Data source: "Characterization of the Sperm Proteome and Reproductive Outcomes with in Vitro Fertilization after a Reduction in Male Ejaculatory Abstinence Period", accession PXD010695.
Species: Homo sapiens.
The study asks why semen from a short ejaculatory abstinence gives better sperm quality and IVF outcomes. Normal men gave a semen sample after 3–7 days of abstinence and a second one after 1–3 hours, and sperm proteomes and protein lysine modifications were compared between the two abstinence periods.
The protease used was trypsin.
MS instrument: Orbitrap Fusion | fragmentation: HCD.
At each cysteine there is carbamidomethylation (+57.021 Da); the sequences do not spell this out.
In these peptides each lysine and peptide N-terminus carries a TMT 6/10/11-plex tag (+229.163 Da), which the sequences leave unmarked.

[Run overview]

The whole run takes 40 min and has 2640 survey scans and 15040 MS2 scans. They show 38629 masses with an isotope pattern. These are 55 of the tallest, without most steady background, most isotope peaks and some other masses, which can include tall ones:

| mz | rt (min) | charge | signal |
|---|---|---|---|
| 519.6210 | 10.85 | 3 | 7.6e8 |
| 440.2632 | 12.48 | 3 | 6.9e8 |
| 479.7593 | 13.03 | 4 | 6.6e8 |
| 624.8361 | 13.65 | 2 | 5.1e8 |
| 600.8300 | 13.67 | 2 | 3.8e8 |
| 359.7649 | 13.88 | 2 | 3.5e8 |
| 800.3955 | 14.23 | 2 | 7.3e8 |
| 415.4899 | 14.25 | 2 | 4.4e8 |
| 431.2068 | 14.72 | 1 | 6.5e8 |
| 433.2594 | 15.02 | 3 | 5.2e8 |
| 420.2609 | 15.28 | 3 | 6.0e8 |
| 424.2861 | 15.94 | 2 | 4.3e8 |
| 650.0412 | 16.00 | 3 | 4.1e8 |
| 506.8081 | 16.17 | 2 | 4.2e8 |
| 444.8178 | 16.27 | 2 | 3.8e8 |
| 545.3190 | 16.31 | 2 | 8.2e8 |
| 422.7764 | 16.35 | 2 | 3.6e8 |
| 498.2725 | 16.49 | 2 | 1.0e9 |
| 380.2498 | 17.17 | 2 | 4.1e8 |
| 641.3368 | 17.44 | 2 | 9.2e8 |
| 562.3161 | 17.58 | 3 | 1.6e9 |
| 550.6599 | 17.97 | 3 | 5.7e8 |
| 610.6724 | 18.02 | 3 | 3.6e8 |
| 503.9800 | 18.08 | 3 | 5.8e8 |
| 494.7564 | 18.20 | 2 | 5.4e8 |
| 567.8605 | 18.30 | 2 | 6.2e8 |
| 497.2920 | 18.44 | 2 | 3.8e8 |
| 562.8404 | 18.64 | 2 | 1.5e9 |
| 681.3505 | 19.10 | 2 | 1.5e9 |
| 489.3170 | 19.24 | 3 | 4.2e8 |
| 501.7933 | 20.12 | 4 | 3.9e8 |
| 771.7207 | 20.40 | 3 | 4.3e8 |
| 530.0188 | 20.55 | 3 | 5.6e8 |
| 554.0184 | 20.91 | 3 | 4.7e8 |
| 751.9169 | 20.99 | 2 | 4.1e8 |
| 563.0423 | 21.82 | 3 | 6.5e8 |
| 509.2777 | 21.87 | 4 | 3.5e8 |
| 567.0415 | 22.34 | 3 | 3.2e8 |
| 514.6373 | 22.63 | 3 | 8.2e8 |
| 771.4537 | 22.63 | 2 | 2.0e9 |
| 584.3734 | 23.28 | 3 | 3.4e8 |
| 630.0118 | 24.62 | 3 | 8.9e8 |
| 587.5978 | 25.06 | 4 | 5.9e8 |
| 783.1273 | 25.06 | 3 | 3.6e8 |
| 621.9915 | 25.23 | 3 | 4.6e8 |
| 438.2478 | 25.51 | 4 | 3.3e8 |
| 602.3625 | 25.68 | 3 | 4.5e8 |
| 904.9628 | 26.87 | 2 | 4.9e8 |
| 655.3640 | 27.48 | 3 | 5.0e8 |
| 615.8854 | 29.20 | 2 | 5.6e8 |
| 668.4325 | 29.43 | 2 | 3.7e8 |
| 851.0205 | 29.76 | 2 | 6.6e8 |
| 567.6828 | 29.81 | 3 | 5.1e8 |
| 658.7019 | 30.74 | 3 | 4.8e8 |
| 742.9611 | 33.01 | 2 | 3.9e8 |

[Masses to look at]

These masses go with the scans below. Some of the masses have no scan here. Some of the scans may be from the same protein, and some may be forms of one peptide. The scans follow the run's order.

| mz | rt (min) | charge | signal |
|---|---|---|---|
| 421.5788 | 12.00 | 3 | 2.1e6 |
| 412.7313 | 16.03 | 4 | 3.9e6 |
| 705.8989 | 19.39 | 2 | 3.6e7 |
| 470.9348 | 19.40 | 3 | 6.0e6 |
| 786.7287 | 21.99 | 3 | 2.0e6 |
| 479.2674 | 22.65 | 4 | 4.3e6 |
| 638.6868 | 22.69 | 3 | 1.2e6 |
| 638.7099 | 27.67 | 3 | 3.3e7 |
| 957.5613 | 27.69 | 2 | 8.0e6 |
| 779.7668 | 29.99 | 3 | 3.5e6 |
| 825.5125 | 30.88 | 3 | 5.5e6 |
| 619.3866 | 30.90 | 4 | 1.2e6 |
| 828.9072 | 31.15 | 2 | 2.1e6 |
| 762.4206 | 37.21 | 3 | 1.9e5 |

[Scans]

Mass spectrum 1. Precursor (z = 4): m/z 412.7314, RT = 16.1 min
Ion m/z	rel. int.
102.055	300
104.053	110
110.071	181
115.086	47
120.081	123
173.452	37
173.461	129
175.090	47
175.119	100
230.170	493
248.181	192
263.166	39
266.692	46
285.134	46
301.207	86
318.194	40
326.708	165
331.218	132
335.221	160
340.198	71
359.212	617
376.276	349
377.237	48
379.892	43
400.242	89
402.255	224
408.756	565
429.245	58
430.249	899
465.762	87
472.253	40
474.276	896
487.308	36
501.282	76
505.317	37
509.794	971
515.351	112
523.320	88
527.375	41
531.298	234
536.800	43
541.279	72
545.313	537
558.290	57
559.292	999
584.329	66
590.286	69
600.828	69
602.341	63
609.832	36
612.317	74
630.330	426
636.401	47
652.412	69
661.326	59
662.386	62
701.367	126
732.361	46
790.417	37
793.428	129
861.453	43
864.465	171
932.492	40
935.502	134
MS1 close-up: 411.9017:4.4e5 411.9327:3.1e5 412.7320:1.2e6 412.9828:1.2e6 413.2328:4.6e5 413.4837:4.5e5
Assigned peaks: 376.276 -> y1 +K | 266.692 -> y2 2+ +R | 335.221 -> y3 2+ +H | 408.756 -> y4 2+ +F | 474.276 -> y5 2+ +M | 509.794 -> y6 2+ +A | 340.198 -> y6 3+ | 545.313 -> y7 2+ +A | 609.832 -> y8 2+ +E | 359.212 -> b1 +E | 430.249 -> b2 +A | 559.292 -> b3 +E | 630.330 -> b4 +A | 701.367 -> b5 +A | 515.351 -> y2-NH3 | 652.412 -> y3-NH3 | 326.708 -> y3-NH3 2+ | 400.242 -> y4-NH3 2+ | 465.762 -> y5-NH3 2+ | 501.282 -> y6-NH3 2+ | 536.800 -> y7-NH3 2+ | 600.828 -> y8-H2O 2+ | 541.279 -> b3-H2O | 612.317 -> b4-H2O | 331.218 -> a1 | 402.255 -> a2 | 531.298 -> a3 | 285.134 -> int FH | 102.055 -> imm(E) | 104.053 -> imm(M) | 110.071 -> imm(H) | 120.081 -> imm(F) | 230.170 -> tag ion
Proposed peptide: EAEAAMFHRK [99%]
Source protein: a variant or close relative of Pyruvate kinase PKM (PKM, P14618)

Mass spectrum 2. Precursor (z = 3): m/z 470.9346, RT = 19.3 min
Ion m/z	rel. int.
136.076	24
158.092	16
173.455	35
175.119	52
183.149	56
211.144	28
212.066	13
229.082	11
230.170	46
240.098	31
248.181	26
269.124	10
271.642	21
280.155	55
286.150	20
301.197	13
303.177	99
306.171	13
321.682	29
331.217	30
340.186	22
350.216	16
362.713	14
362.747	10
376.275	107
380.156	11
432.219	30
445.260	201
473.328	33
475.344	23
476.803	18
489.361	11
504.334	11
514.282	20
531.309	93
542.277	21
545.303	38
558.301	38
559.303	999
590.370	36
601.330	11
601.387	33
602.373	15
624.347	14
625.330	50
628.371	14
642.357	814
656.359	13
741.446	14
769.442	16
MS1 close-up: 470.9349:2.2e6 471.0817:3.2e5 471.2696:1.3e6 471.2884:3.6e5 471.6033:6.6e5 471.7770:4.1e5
Assigned peaks: 175.119 -> y1 +R | 303.177 -> y2 +Q | 432.219 -> y3 +E | 545.303 -> y4 +L | 642.357 -> y5 +P | 321.682 -> y5 2+ | 331.217 -> b1 +T | 445.260 -> b2 +N | 559.303 -> b3 +N | 656.359 -> b4 +P | 769.442 -> b5 +L | 158.092 -> y1-NH3 | 286.150 -> y2-NH3 | 624.347 -> y5-H2O | 625.330 -> y5-NH3 | 542.277 -> b3-NH3 | 531.309 -> a3 | 741.446 -> a5 | 183.149 -> int PL-CO | 211.144 -> int PL | 340.186 -> int PLE | 230.170 -> tag ion
Proposed peptide: TNNPLPLEQR [99%]
Source protein: Exportin-7 (XPO7, Q9UIA9)

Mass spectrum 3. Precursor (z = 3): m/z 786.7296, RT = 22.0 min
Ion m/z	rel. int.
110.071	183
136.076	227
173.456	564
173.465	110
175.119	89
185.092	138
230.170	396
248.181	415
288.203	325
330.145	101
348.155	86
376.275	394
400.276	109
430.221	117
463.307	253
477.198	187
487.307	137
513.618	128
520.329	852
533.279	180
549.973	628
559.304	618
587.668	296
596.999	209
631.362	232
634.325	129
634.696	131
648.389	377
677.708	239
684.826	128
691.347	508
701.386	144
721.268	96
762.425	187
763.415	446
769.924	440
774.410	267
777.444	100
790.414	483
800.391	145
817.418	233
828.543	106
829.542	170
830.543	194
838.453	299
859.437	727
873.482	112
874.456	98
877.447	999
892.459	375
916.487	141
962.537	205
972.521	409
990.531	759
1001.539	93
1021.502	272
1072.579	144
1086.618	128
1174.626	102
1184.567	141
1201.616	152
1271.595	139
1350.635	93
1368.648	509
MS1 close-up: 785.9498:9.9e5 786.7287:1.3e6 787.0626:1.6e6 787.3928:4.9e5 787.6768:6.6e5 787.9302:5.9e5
Assigned peaks: 376.275 -> y1 +K | 463.307 -> y2 +S | 520.329 -> y3 +G | 648.389 -> y4 +Q | 763.415 -> y5 +D | 892.459 -> y6 +E | 1021.502 -> y7 +E | 1184.567 -> y8 +Y | 1271.595 -> y9 +S | 1368.648 -> y10 +P | 684.826 -> y10 2+ | 533.279 -> b3 +STD | 634.325 -> b4 +T | 691.347 -> b5 +G | 790.414 -> b6 +V | 877.447 -> b7 +S | 990.531 -> b8 +L | 1174.626 -> b10 +PS | 631.362 -> y4-NH3 | 874.456 -> y6-H2O | 1350.635 -> y10-H2O | 859.437 -> b7-H2O | 972.521 -> b8-H2O | 762.425 -> a6 | 962.537 -> a8 | 185.092 -> int PS | 330.145 -> int PSY-H2O | 348.155 -> int PSY | 477.198 -> int PSYE | 721.268 -> int PSYEED | 136.076 -> imm(Y) | 230.170 -> tag ion
Proposed peptide: STDTGVSLPSYEEDQGSK [99%]
Source protein: HIG1 domain family member 1A, mitochondrial (HIGD1A, Q9Y241)

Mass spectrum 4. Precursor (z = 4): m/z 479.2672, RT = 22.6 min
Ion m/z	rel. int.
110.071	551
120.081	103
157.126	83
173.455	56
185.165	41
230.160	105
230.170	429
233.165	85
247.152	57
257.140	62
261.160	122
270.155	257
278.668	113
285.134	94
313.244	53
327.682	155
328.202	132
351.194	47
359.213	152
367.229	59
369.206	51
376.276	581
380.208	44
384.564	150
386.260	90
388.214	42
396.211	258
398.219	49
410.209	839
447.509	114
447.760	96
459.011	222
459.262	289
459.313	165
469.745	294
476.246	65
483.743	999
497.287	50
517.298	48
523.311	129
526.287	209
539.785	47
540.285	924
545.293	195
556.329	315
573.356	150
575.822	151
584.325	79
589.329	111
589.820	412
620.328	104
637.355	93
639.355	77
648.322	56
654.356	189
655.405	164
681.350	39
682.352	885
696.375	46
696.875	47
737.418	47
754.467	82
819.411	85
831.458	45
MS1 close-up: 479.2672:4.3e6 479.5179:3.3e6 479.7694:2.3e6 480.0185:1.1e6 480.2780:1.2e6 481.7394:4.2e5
Assigned peaks: 376.276 -> y1 +K | 523.311 -> y2 +M[+15.9949] | 637.355 -> y3 +N | 359.213 -> b1 +E | 545.293 -> b2 +W | 682.352 -> b3 +H | 819.411 -> b4 +H | 410.209 -> b4 2+ | 483.743 -> b5 2+ +F | 540.285 -> b6 2+ +L | 589.820 -> b7 2+ +V | 639.355 -> b8 2+ +V | 696.375 -> b9 2+ +N | 459.313 -> y2-CH4SO | 573.356 -> y3-CH4SO | 620.328 -> y3-NH3 | 517.298 -> a2 | 654.356 -> a3 | 233.165 -> int FL-CO | 257.140 -> int HF-CO | 261.160 -> int FL | 285.134 -> int HF | 398.219 -> int HFL | 497.287 -> int HFLV | 110.071 -> imm(H) | 120.081 -> imm(F) | 230.170 -> tag ion | 696.875 -> b9 2+ isotope
Proposed peptide: EWHHFLVVNM[+15.9949]K [99%]
Source protein: Phosphatidylethanolamine-binding protein 1 (PEBP1, P30086)

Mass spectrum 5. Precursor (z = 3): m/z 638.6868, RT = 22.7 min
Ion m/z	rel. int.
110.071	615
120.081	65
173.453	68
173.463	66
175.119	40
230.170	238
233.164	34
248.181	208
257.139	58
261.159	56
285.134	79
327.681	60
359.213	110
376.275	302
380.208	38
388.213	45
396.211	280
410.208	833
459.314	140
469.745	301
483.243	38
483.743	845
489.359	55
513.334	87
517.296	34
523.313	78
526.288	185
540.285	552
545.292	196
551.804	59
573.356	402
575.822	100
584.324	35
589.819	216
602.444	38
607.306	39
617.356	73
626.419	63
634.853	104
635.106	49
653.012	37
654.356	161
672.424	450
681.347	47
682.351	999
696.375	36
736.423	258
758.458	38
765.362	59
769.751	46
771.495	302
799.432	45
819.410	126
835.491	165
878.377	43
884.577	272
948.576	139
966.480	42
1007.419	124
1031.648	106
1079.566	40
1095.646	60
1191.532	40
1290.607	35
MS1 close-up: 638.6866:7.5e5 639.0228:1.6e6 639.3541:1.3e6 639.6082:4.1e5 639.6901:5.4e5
Same neutral mass as scan 4, at another charge and at about the same time. Shared peaks include scan 4's b4, b4 2+, b5 2+, b6 2+, b7 2+, b9 2+, y1 and y2.
Assigned peaks: 376.275 -> y1 +K | 523.313 -> y2 +M[+15.9949] | 736.423 -> y4 +VN | 835.491 -> y5 +V | 948.576 -> y6 +L | 1095.646 -> y7 +F | 359.213 -> b1 +E | 545.292 -> b2 +W | 682.351 -> b3 +H | 819.410 -> b4 +H | 410.208 -> b4 2+ | 966.480 -> b5 +F | 483.743 -> b5 2+ | 1079.566 -> b6 +L | 540.285 -> b6 2+ | 589.819 -> b7 2+ +V | 696.375 -> b9 2+ +VN | 459.314 -> y2-CH4SO | 573.356 -> y3-CH4SO | 672.424 -> y4-CH4SO | 771.495 -> y5-CH4SO | 884.577 -> y6-CH4SO | 1031.648 -> y7-CH4SO | 517.296 -> a2 | 654.356 -> a3 | 617.356 -> prec-CH4SO 3+ | 233.164 -> int FL-CO | 257.139 -> int HF-CO | 261.159 -> int FL | 285.134 -> int HF | 110.071 -> imm(H) | 120.081 -> imm(F) | 230.170 -> tag ion
Proposed peptide: EWHHFLVVNM[+15.9949]K [99%]
Source protein: Phosphatidylethanolamine-binding protein 1 (PEBP1, P30086)

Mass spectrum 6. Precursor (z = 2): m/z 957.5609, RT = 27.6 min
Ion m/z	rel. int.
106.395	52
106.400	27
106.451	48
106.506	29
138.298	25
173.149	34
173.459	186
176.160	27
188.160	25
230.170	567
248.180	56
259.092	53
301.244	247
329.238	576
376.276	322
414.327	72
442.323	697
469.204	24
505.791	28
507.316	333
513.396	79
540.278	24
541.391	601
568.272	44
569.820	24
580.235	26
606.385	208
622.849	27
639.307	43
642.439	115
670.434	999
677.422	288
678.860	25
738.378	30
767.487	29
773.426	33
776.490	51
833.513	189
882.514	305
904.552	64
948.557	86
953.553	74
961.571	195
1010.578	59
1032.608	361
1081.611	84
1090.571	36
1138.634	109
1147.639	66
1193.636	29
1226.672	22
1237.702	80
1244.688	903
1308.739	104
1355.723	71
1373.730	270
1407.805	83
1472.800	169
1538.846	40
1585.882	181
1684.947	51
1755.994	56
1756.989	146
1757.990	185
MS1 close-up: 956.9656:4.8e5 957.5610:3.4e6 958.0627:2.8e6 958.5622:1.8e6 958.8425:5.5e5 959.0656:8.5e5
Assigned peaks: 376.276 -> y1 +K | 507.316 -> y2 +M | 606.385 -> y3 +V | 677.422 -> y4 +A | 776.490 -> y5 +V | 833.513 -> y6 +G | 904.552 -> y7 +A | 961.571 -> y8 +G | 1032.608 -> y9 +A | 1147.639 -> y10 +D | 1244.688 -> y11 +P | 622.849 -> y11 2+ | 1373.730 -> y12 +E | 1472.800 -> y13 +V | 1585.882 -> y14 +L | 329.238 -> b1 +V | 442.323 -> b2 +L | 541.391 -> b3 +V | 670.434 -> b4 +E | 767.487 -> b5 +P | 882.514 -> b6 +D | 953.553 -> b7 +A | 1010.578 -> b8 +G | 1081.611 -> b9 +A | 1138.634 -> b10 +G | 1237.702 -> b11 +V | 1308.739 -> b12 +A | 1407.805 -> b13 +V | 1538.846 -> b14 +M | 1226.672 -> y11-H2O | 1355.723 -> y12-H2O | 678.860 -> y12-NH3 2+ | 301.244 -> a1 | 414.327 -> a2 | 513.396 -> a3 | 642.439 -> a4 | 948.557 -> prec-H2O 2+ | 469.204 -> int PDAGAG | 230.170 -> tag ion
Proposed peptide: VLVEPDAGAGVAVMK [99%]
Source protein: Enoyl-CoA delta isomerase 1, mitochondrial (ECI1, P42126)

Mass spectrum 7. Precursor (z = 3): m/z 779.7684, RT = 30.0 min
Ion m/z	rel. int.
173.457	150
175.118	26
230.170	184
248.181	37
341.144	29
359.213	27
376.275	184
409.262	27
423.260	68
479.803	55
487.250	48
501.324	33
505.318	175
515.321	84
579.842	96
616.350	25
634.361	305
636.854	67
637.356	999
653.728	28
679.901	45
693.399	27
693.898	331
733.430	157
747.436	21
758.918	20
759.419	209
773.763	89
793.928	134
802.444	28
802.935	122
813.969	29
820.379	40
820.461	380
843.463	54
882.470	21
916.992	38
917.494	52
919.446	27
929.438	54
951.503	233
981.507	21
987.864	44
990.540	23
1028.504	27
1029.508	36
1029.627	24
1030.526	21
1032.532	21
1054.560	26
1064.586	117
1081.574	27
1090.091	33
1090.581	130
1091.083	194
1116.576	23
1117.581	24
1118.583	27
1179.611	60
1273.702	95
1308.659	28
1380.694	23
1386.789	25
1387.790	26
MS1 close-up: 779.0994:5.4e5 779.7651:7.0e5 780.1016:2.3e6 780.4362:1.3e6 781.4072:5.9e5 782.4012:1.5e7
Assigned peaks: 376.275 -> y1 +K | 505.318 -> y2 +E | 634.361 -> y3 +E | 733.430 -> y4 +V | 820.461 -> y5 +S | 951.503 -> y6 +M | 1064.586 -> y7 +I | 1179.611 -> y8 +D | 1308.659 -> y9 +E | 359.213 -> b1 +E | 423.260 -> b3 2+ +KE | 479.803 -> b4 2+ +L | 1029.627 -> b5 +A | 515.321 -> b5 2+ | 579.842 -> b6 2+ +E | 1273.702 -> b7 +D | 637.356 -> b7 2+ | 1386.789 -> b8 +I | 693.898 -> b8 2+ | 759.419 -> b9 2+ +M | 802.935 -> b10 2+ +S | 916.992 -> b12 2+ +VE | 981.507 -> b13 2+ +E | 616.350 -> y3-H2O | 802.444 -> y5-H2O | 793.928 -> b10-H2O 2+ | 843.463 -> b11-H2O 2+ | 773.763 -> prec-H2O 3+ | 230.170 -> tag ion | 917.494 -> b12 2+ isotope | 1387.790 -> b8 isotope
Proposed peptide: EKELAEDIMSVEEK [99%]
Source protein: Tetratricopeptide repeat protein 19, mitochondrial (TTC19, Q6DKK2)

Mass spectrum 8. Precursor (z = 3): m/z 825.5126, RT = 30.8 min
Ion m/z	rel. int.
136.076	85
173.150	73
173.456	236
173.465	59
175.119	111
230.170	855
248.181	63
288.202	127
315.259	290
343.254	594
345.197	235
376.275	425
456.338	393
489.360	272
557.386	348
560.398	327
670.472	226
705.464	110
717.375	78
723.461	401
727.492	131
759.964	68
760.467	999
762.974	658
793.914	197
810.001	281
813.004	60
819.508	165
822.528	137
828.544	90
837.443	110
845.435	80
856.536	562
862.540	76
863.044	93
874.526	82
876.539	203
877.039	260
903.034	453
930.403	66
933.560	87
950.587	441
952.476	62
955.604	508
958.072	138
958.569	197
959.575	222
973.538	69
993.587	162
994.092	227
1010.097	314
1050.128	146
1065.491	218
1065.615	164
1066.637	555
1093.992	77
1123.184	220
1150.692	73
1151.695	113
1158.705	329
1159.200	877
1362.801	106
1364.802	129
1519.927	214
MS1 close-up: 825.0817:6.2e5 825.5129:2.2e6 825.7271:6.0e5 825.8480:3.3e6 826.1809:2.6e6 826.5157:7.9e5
Assigned peaks: 376.275 -> y1 +K | 489.360 -> y2 +L | 560.398 -> y3 +A | 723.461 -> y4 +Y | 822.528 -> y5 +V | 950.587 -> y6 +Q | 1065.615 -> y7 +D | 1519.927 -> y9 +PK | 760.467 -> y9 2+ | 810.001 -> y10 2+ +V | 874.526 -> y11 2+ +E | 903.034 -> y12 2+ +G | 959.575 -> y13 2+ +L | 1010.097 -> y14 2+ +T | 1066.637 -> y15 2+ +L | 343.254 -> b1 +I | 456.338 -> b2 +L | 557.386 -> b3 +T | 670.472 -> b4 +L | 727.492 -> b5 +G | 856.536 -> b6 +E | 955.604 -> b7 +V | 705.464 -> b9 2+ +PK | 762.974 -> b10 2+ +D | 876.539 -> b12 2+ +QV | 958.072 -> b13 2+ +Y | 993.587 -> b14 2+ +A | 1050.128 -> b15 2+ +L | 933.560 -> y6-NH3 | 315.259 -> a1 | 828.544 -> a6 | 819.508 -> prec-H2O 3+ | 136.076 -> imm(Y) | 230.170 -> tag ion | 877.039 -> b12 2+ isotope | 958.569 -> b13 2+ isotope | 994.092 -> b14 2+ isotope
Proposed peptide: ILTLGEVPKDQVYALK [99%]
Source protein: Exportin-7 (XPO7, Q9UIA9)

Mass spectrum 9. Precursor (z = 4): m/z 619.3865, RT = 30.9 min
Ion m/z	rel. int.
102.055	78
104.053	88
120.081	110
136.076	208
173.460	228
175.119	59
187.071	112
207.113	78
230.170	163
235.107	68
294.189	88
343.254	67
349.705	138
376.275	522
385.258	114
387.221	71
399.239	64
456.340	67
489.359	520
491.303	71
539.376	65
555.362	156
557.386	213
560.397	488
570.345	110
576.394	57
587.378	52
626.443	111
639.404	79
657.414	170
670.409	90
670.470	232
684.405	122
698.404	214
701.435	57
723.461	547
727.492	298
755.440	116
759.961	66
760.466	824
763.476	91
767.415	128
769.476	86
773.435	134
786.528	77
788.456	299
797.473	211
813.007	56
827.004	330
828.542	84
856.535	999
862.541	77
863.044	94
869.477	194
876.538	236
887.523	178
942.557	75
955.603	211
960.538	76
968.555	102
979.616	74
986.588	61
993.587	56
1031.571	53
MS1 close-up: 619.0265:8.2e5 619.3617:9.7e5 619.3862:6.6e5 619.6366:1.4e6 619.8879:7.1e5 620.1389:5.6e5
Same neutral mass as scan 8, in a different charge state and at about the same time. Recurring here: scan 8's b7, b12 2+, b14 2+, y1, y2, y3, y4 and y9 2+.
Assigned peaks: 376.275 -> y1 +K | 489.359 -> y2 +L | 560.397 -> y3 +A | 723.461 -> y4 +Y | 760.466 -> y9 2+ | 343.254 -> b1 +I | 456.340 -> b2 +L | 557.386 -> b3 +T | 670.470 -> b4 +L | 727.492 -> b5 +G | 856.535 -> b6 +E | 955.603 -> b7 +V | 827.004 -> b11 2+ | 876.538 -> b12 2+ +V | 993.587 -> b14 2+ +YA | 539.376 -> b3-H2O | 828.542 -> a6 | 187.071 -> int GE | 207.113 -> int YA-CO | 235.107 -> int YA | 570.345 -> int PKD | 698.404 -> int PKDQ | 797.473 -> int PKDQV | 960.538 -> int PKDQVY | 102.055 -> imm(E) | 136.076 -> imm(Y) | 230.170 -> tag ion
Proposed peptide: ILTLGEVPKDQVYALK [99%]
Source protein: Exportin-7 (XPO7, Q9UIA9)
Likely co-fragmented peptide: GVIGTMVVNAEGIPIR/3 at m/z 619.03, with 175.119 -> y1 | 385.258 -> y3 | 555.362 -> y5 | 657.414 -> b5 | 684.405 -> y6 | 755.440 -> y7 | 788.456 -> b6 | 887.523 -> b7 | 968.555 -> y9 | 986.588 -> b8

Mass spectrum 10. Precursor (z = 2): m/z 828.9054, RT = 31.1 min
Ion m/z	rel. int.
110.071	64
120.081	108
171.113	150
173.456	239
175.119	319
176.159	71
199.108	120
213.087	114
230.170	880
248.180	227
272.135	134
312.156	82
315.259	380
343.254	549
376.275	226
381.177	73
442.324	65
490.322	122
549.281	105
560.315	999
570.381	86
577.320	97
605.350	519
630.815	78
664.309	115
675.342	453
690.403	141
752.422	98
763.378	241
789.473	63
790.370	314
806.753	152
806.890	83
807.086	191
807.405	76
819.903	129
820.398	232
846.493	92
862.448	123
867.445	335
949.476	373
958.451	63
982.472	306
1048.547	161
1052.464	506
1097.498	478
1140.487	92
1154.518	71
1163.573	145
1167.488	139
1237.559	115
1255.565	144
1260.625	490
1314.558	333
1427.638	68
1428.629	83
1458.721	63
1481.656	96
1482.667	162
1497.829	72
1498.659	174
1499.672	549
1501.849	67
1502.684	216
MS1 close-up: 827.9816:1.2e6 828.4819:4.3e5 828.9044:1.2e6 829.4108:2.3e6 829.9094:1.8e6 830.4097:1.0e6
Assigned peaks: 175.119 -> y1 +R | 560.315 -> y5 | 675.342 -> y6 +D | 790.370 -> y7 +D | 1052.464 -> y9 +FD | 1167.488 -> y10 +D | 1314.558 -> y11 +F | 343.254 -> b1 +I | 490.322 -> b2 +F | 605.350 -> b3 +D | 752.422 -> b4 +F | 867.445 -> b5 +D | 982.472 -> b6 +D | 1097.498 -> b7 +D | 1154.518 -> b8 +G | 1255.565 -> b9 +T | 272.135 -> y2-NH3 | 1237.559 -> b9-H2O | 315.259 -> a1 | 819.903 -> prec-H2O 2+ | 820.398 -> prec-NH3 2+ | 120.081 -> imm(F) | 230.170 -> tag ion
Proposed peptide: IFDFDDDGTLNR [99%]
Source protein: Calcium and integrin-binding protein 1 (CIB1, Q99828)

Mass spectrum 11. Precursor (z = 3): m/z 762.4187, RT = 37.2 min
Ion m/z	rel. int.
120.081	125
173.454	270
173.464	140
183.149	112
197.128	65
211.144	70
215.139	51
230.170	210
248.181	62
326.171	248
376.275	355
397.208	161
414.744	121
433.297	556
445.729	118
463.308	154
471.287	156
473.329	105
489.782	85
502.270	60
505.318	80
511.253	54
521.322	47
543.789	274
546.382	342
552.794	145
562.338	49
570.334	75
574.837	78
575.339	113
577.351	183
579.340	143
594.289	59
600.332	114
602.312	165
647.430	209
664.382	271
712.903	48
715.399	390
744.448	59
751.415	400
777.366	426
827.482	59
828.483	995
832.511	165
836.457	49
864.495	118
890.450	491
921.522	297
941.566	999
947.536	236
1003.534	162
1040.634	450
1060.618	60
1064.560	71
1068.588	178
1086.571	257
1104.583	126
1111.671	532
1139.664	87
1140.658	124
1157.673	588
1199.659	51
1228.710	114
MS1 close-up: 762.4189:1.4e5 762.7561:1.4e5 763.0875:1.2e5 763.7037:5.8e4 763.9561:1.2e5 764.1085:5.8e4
Assigned peaks: 376.275 -> y1 +K | 463.308 -> y2 +S | 577.351 -> y3 +N | 664.382 -> y4 +S | 751.415 -> y5 +S | 864.495 -> y6 +L | 921.522 -> y7 +G | 1068.588 -> y8 +F | 777.366 -> b5 | 890.450 -> b6 +I | 1003.534 -> b7 +I | 1104.583 -> b8 +T | 1086.571 -> b8-H2O | 1199.659 -> b9-H2O | 120.081 -> imm(F) | 230.170 -> tag ion
Proposed peptide: EAMTDIITLFGLSSNSK [99%]
Source protein: Carnitine O-palmitoyltransferase 1, liver isoform (CPT1A, P50416)

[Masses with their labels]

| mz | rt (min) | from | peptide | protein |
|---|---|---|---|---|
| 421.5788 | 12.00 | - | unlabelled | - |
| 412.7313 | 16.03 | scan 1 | EAEAAMFHRK | a variant or close relative of PKM |
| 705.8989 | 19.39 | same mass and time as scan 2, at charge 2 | TNNPLPLEQR | XPO7 |
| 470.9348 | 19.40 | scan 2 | TNNPLPLEQR | XPO7 |
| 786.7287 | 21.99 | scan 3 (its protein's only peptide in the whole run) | STDTGVSLPSYEEDQGSK | HIGD1A (rests on one peptide) |
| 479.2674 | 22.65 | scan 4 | EWHHFLVVNM[+15.9949]K | PEBP1 |
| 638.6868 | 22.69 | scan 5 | EWHHFLVVNM[+15.9949]K | PEBP1 |
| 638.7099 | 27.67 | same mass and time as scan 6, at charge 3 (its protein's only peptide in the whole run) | VLVEPDAGAGVAVMK | ECI1 (rests on one peptide) |
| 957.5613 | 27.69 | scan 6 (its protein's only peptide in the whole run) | VLVEPDAGAGVAVMK | ECI1 (rests on one peptide) |
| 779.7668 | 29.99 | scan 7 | EKELAEDIMSVEEK | TTC19 |
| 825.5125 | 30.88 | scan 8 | ILTLGEVPKDQVYALK | XPO7 |
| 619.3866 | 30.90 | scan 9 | ILTLGEVPKDQVYALK | XPO7 |
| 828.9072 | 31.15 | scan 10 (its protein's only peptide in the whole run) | IFDFDDDGTLNR | CIB1 (rests on one peptide) |
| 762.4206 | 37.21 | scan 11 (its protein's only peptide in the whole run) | EAMTDIITLFGLSSNSK | CPT1A (rests on one peptide) |

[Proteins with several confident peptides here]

- Scans 2, 8 and 9: 2 peptides of Exportin-7 (XPO7, Q9UIA9). These scans cover residues 74-83 and 813-828 of its 1087 residues.